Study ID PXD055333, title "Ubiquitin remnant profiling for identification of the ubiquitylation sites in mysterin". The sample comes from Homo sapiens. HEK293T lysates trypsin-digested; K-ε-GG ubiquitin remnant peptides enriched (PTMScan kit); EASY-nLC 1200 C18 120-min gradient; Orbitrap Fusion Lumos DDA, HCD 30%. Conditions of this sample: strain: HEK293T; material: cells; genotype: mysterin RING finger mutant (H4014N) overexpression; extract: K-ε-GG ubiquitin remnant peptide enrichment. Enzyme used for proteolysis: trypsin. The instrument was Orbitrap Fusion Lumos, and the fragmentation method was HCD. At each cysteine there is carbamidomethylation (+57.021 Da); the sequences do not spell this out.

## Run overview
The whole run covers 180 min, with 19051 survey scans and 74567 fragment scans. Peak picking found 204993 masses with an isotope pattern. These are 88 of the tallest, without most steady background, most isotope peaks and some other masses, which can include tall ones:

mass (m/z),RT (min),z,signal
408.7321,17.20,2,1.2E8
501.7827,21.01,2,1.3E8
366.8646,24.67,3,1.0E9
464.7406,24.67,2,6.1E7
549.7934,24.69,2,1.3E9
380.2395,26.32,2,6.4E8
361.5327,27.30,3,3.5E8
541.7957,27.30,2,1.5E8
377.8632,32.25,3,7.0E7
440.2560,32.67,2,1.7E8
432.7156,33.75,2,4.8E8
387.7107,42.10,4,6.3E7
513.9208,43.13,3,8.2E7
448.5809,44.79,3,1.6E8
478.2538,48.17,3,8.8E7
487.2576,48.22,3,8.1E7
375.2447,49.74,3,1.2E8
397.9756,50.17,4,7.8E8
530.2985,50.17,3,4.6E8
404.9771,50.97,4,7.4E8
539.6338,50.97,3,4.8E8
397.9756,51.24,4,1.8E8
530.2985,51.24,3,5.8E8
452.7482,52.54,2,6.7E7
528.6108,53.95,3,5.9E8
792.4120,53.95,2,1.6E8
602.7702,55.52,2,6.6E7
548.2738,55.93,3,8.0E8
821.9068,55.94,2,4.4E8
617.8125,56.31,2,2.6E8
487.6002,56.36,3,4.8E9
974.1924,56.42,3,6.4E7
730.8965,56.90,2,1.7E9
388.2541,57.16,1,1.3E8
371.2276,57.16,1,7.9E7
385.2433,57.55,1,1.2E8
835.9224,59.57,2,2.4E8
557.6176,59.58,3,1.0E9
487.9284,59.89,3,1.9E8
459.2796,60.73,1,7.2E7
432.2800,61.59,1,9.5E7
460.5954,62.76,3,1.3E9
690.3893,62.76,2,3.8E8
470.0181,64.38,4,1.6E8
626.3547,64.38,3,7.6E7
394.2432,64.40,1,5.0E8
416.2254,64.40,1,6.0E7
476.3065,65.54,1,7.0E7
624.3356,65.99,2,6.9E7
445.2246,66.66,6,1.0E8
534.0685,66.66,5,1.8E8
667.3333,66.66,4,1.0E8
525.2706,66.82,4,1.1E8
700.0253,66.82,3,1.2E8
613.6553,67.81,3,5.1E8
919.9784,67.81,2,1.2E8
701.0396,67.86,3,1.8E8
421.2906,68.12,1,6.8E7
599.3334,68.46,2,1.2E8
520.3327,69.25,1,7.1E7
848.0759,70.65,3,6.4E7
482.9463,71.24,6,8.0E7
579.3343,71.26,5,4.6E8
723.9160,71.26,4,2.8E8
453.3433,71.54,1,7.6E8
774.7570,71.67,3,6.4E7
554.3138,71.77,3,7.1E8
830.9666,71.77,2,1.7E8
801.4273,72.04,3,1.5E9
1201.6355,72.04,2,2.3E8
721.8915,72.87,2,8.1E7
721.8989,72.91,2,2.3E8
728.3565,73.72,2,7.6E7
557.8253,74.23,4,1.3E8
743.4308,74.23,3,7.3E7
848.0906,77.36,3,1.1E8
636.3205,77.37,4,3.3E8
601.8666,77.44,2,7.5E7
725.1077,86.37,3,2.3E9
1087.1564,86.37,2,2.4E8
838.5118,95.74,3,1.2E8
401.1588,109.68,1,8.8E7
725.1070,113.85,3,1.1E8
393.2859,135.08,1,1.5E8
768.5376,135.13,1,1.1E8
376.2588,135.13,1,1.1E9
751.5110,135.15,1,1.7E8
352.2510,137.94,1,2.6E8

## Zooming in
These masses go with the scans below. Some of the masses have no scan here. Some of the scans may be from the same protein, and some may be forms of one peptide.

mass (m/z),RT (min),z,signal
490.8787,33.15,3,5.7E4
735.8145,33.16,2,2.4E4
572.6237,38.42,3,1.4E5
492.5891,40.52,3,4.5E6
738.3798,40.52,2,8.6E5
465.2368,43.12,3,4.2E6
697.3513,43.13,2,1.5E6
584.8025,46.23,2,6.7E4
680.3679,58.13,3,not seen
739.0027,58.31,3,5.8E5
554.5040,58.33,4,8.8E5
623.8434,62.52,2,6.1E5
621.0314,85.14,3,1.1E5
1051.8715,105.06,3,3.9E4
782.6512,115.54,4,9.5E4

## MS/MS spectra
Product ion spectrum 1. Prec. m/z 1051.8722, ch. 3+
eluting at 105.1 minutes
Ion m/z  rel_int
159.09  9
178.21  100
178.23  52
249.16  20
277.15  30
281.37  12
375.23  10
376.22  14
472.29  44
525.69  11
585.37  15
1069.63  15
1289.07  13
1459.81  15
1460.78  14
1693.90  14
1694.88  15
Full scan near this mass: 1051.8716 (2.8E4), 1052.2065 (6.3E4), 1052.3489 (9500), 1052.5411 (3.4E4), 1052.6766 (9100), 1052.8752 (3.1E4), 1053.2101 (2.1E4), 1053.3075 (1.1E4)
Top hit: YLVVNDNQISQWSFFNELEK(+114.04)LPSLR (prob. 0.90)
Protein: Tubulin-specific chaperone E (TBCE, Q15813)
Ions assigned: 159.09 -> immonium W; 249.16 -> a2; 277.15 -> b2; 375.23 -> y3; 376.22 -> b3; 472.29 -> y4; 585.37 -> y5; 1069.63 -> y8; 1459.81 -> y11; 1693.90 -> y13

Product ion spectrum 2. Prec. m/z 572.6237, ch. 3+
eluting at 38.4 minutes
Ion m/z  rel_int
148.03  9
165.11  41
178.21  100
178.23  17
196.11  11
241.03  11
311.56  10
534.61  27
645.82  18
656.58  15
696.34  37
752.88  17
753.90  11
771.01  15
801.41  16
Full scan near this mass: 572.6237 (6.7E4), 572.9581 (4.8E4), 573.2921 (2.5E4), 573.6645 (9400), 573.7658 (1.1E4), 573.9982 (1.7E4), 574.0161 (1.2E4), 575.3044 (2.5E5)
Top hit: NPLTK(+114.04)EDKEAETAR (prob. 0.70) / NPLTKEDK(+114.04)EAETAR (prob. 0.20)
Protein: Tubulin-specific chaperone E (TBCE, Q15813)
Ions assigned, assuming the first: 534.61 -> y13 3+; 645.82 -> y10 2+; 696.34 -> y11 2+; 752.88 -> y12 2+; 801.41 -> y13 2+

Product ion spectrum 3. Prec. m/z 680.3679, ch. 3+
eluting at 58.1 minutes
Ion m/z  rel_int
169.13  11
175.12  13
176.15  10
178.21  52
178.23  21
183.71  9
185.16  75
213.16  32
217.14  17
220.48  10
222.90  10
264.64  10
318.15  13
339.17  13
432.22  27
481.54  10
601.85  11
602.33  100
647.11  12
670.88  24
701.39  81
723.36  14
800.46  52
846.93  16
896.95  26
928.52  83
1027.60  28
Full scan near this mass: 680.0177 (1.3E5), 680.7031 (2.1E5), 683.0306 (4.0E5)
Top hit: VLEDGK(+114.04)QQVQVVGLQER (prob. 0.99)
Protein: Kinesin-like protein KIF2A (KIF2A, O00139)
Ions assigned: 175.12 -> y1; 185.16 -> a2; 213.16 -> b2; 432.22 -> y3; 602.33 -> y5; 701.39 -> y6; 800.46 -> y7; 928.52 -> y8; 1027.60 -> y9

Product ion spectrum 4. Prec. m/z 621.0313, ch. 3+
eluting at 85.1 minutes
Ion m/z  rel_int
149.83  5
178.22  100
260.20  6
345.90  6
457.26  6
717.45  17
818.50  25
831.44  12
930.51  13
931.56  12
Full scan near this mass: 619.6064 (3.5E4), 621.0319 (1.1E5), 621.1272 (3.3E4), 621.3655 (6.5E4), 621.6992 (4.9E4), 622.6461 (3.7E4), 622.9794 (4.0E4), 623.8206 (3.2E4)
Top hit: LK(+114.04)FPSGSVLTGTLSVLK (prob. 0.90)
Protein: Tubulin-specific chaperone E (TBCE, Q15813)
Ions assigned: 260.20 -> y2; 717.45 -> y7; 818.50 -> y8; 831.44 -> b7; 930.51 -> b8

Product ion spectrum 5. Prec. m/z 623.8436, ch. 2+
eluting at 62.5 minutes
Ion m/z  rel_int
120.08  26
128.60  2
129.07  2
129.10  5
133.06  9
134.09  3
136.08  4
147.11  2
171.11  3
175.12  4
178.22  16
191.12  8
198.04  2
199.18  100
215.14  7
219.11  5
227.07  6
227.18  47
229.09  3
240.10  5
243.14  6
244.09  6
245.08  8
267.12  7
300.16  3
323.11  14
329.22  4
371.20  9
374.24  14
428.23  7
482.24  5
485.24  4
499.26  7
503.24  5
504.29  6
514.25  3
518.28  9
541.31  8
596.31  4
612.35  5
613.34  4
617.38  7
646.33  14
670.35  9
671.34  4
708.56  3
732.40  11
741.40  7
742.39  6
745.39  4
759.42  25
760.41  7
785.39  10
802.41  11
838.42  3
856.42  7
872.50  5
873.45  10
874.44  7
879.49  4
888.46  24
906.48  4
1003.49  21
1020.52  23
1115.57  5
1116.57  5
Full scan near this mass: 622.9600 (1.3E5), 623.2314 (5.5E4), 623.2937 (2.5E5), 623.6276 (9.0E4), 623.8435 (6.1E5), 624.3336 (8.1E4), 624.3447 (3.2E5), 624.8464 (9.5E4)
Top hit: unknown

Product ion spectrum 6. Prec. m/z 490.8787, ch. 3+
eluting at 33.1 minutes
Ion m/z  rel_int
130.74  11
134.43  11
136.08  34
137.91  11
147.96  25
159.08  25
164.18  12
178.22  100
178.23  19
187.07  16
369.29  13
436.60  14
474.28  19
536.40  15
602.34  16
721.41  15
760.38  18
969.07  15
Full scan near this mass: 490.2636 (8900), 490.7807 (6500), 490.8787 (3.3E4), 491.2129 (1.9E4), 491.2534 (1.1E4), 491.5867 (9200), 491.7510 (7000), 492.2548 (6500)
Top hit: DAYCCAQQGK(+114.04)R (prob. 0.90)
Protein: DNA polymerase epsilon subunit 4 (POLE4, Q9NR33)
Ions assigned: 136.08 -> immonium Y; 159.08 -> a2; 187.07 -> b2; 474.28 -> y3; 602.34 -> y4

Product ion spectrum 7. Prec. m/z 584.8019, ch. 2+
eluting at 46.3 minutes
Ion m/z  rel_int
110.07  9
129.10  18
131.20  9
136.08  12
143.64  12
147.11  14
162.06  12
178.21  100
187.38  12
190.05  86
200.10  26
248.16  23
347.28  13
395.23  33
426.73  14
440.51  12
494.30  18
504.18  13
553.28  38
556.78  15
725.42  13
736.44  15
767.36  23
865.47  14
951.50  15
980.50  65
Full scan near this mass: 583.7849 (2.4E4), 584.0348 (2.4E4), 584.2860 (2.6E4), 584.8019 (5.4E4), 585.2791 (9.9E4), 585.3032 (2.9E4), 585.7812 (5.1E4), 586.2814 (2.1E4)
Top hit: no peptide assigned

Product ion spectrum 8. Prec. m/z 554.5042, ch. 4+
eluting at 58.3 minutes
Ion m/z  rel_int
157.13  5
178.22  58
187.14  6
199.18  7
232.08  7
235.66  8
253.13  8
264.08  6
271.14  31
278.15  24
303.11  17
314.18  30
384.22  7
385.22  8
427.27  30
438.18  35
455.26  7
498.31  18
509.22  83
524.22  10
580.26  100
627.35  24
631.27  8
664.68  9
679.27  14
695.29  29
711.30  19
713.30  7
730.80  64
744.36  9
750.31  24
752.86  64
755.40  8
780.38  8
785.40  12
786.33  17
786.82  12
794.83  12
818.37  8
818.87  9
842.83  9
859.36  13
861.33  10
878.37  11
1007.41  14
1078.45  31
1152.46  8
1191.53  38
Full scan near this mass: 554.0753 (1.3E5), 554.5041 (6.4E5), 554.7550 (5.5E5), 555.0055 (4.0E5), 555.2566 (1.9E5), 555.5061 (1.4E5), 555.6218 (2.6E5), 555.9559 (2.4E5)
Top hit: AK(+114.04)LAEQAERYDDMAACMK (prob. 0.99)
Protein: 14-3-3 protein zeta/delta (YWHAZ, P63104)
Ions assigned: 232.08 -> internal AC; 278.15 -> y2; 303.11 -> internal AAC; 314.18 -> b2; 427.27 -> b3; 438.18 -> y3; 498.31 -> b4; 509.22 -> y4; 580.26 -> y5; 627.35 -> b5; 695.29 -> y11 2+; 711.30 -> y6; 730.80 -> y12 2+; 752.86 -> b12 2+; 755.40 -> b6; 786.33 -> y13-NH3 2+; 794.83 -> y13 2+; 818.37 -> b13 2+; 818.87 -> b13 2+ M+1; 859.36 -> y14 2+

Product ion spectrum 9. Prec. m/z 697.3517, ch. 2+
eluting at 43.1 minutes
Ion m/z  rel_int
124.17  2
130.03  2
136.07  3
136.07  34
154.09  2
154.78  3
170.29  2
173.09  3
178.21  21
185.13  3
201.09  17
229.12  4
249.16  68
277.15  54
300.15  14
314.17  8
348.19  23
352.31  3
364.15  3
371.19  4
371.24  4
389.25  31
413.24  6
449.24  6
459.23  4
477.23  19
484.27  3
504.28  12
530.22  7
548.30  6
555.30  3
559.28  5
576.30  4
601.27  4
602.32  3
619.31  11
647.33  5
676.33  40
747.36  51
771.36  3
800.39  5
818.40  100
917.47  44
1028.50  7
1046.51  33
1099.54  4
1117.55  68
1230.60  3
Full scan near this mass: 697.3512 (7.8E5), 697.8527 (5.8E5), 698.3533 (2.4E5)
Top hit: YLAEVAAGDDK(+114.04)K (prob. 0.95)
Protein: 14-3-3 protein zeta/delta (YWHAZ, P63104)
Ions assigned: 136.07 -> immonium Y; 173.09 -> internal AE-CO; 185.13 -> internal LA; 201.09 -> internal AE; 229.12 -> internal EV; 249.16 -> a2; 277.15 -> b2; 300.15 -> internal AEV; 314.17 -> internal LAE; 348.19 -> b3; 371.19 -> internal AEVA; 371.24 -> y2-H2O; 389.25 -> y2; 413.24 -> internal LAEV; 449.24 -> a4; 477.23 -> b4; 504.28 -> y3; 530.22 -> internal GDDK(+114.04); 548.30 -> a5; 559.28 -> y10 2+; 576.30 -> b5; 619.31 -> y4; 647.33 -> b6; 676.33 -> y5; 747.36 -> y6; 800.39 -> y7-H2O; 818.40 -> y7; 917.47 -> y8; 1028.50 -> y9-H2O; 1046.51 -> y9; 1099.54 -> y10-H2O; 1117.55 -> y10

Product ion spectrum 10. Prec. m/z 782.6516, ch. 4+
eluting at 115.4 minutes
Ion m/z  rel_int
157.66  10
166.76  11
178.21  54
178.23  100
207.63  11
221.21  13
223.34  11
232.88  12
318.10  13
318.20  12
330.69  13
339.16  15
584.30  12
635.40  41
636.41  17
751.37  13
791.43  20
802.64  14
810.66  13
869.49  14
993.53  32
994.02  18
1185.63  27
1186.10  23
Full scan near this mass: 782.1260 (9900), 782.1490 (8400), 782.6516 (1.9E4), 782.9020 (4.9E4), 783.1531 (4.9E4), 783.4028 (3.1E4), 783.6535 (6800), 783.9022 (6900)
Top hit: EVQQSWPSTVFTTLHSMWLSFPLIHR (prob. 0.60) / something else (prob. 0.40)
Protein: UDP-N-acetylglucosamine transferase subunit ALG14 (ALG14, Q96F25), if the peptide is right
Ions assigned: 318.20 -> y5 2+; 339.16 -> b3-H2O; 635.40 -> y5; 869.49 -> y7; 993.53 -> y16 2+; 1185.63 -> y20 2+

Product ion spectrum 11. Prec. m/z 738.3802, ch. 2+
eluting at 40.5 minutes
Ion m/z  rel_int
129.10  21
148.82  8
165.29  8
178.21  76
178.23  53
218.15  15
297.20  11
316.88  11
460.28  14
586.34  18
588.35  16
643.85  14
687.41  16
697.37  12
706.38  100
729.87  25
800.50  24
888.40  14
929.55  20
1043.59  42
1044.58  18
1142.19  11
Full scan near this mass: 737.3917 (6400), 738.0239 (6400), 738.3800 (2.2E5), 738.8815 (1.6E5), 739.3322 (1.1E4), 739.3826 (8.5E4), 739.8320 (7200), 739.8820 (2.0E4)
Top hit: (+42.01)-M(+15.99)DKNELVQK(+114.04)AK (prob. 0.98)
Protein: 14-3-3 protein zeta/delta (YWHAZ, P63104)
Ions assigned: 129.10 -> y1-H2O; 218.15 -> y2; 460.28 -> y3; 586.34 -> y9 2+; 588.35 -> y4; 643.85 -> y10 2+; 687.41 -> y5; 706.38 -> precursor-CH4SO 2+; 729.87 -> precursor-NH3 2+; 800.50 -> y6; 888.40 -> b7; 929.55 -> y7; 1043.59 -> y8

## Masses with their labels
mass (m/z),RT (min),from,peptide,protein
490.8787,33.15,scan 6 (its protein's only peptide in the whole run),DAYCCAQQGK(+114.04)R,POLE4 (rests on one peptide)
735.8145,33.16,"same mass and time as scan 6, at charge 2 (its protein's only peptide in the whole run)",DAYCCAQQGK(+114.04)R,POLE4 (rests on one peptide)
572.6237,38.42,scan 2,NPLTK(+114.04)EDKEAETAR (site uncertain),TBCE
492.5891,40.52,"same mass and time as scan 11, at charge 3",(+42.01)-M(+15.99)DKNELVQK(+114.04)AK,YWHAZ
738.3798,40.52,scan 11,(+42.01)-M(+15.99)DKNELVQK(+114.04)AK,YWHAZ
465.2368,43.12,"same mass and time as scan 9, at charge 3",YLAEVAAGDDK(+114.04)K,YWHAZ
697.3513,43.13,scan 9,YLAEVAAGDDK(+114.04)K,YWHAZ
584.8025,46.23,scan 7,unknown,-
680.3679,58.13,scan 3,VLEDGK(+114.04)QQVQVVGLQER,KIF2A
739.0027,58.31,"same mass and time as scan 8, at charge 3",AK(+114.04)LAEQAERYDDMAACMK,YWHAZ
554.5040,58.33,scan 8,AK(+114.04)LAEQAERYDDMAACMK,YWHAZ
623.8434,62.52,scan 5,unknown,-
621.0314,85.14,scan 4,LK(+114.04)FPSGSVLTGTLSVLK,TBCE
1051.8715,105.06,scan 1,YLVVNDNQISQWSFFNELEK(+114.04)LPSLR,TBCE
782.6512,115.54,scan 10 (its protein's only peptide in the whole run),EVQQSWPSTVFTTLHSMWLSFPLIHR (uncertain),"ALG14, if the peptide is right (rests on one peptide)"

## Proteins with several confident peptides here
- Scans 1, 2 and 4: 3 peptides of Tubulin-specific chaperone E (TBCE, Q15813). These scans cover residues 191-207, 311-335 and 342-355 of its 527 residues.
- Scans 8, 9 and 11: 3 peptides of 14-3-3 protein zeta/delta (YWHAZ, P63104). These scans cover residues 1-27 and 128-139 of its 245 residues.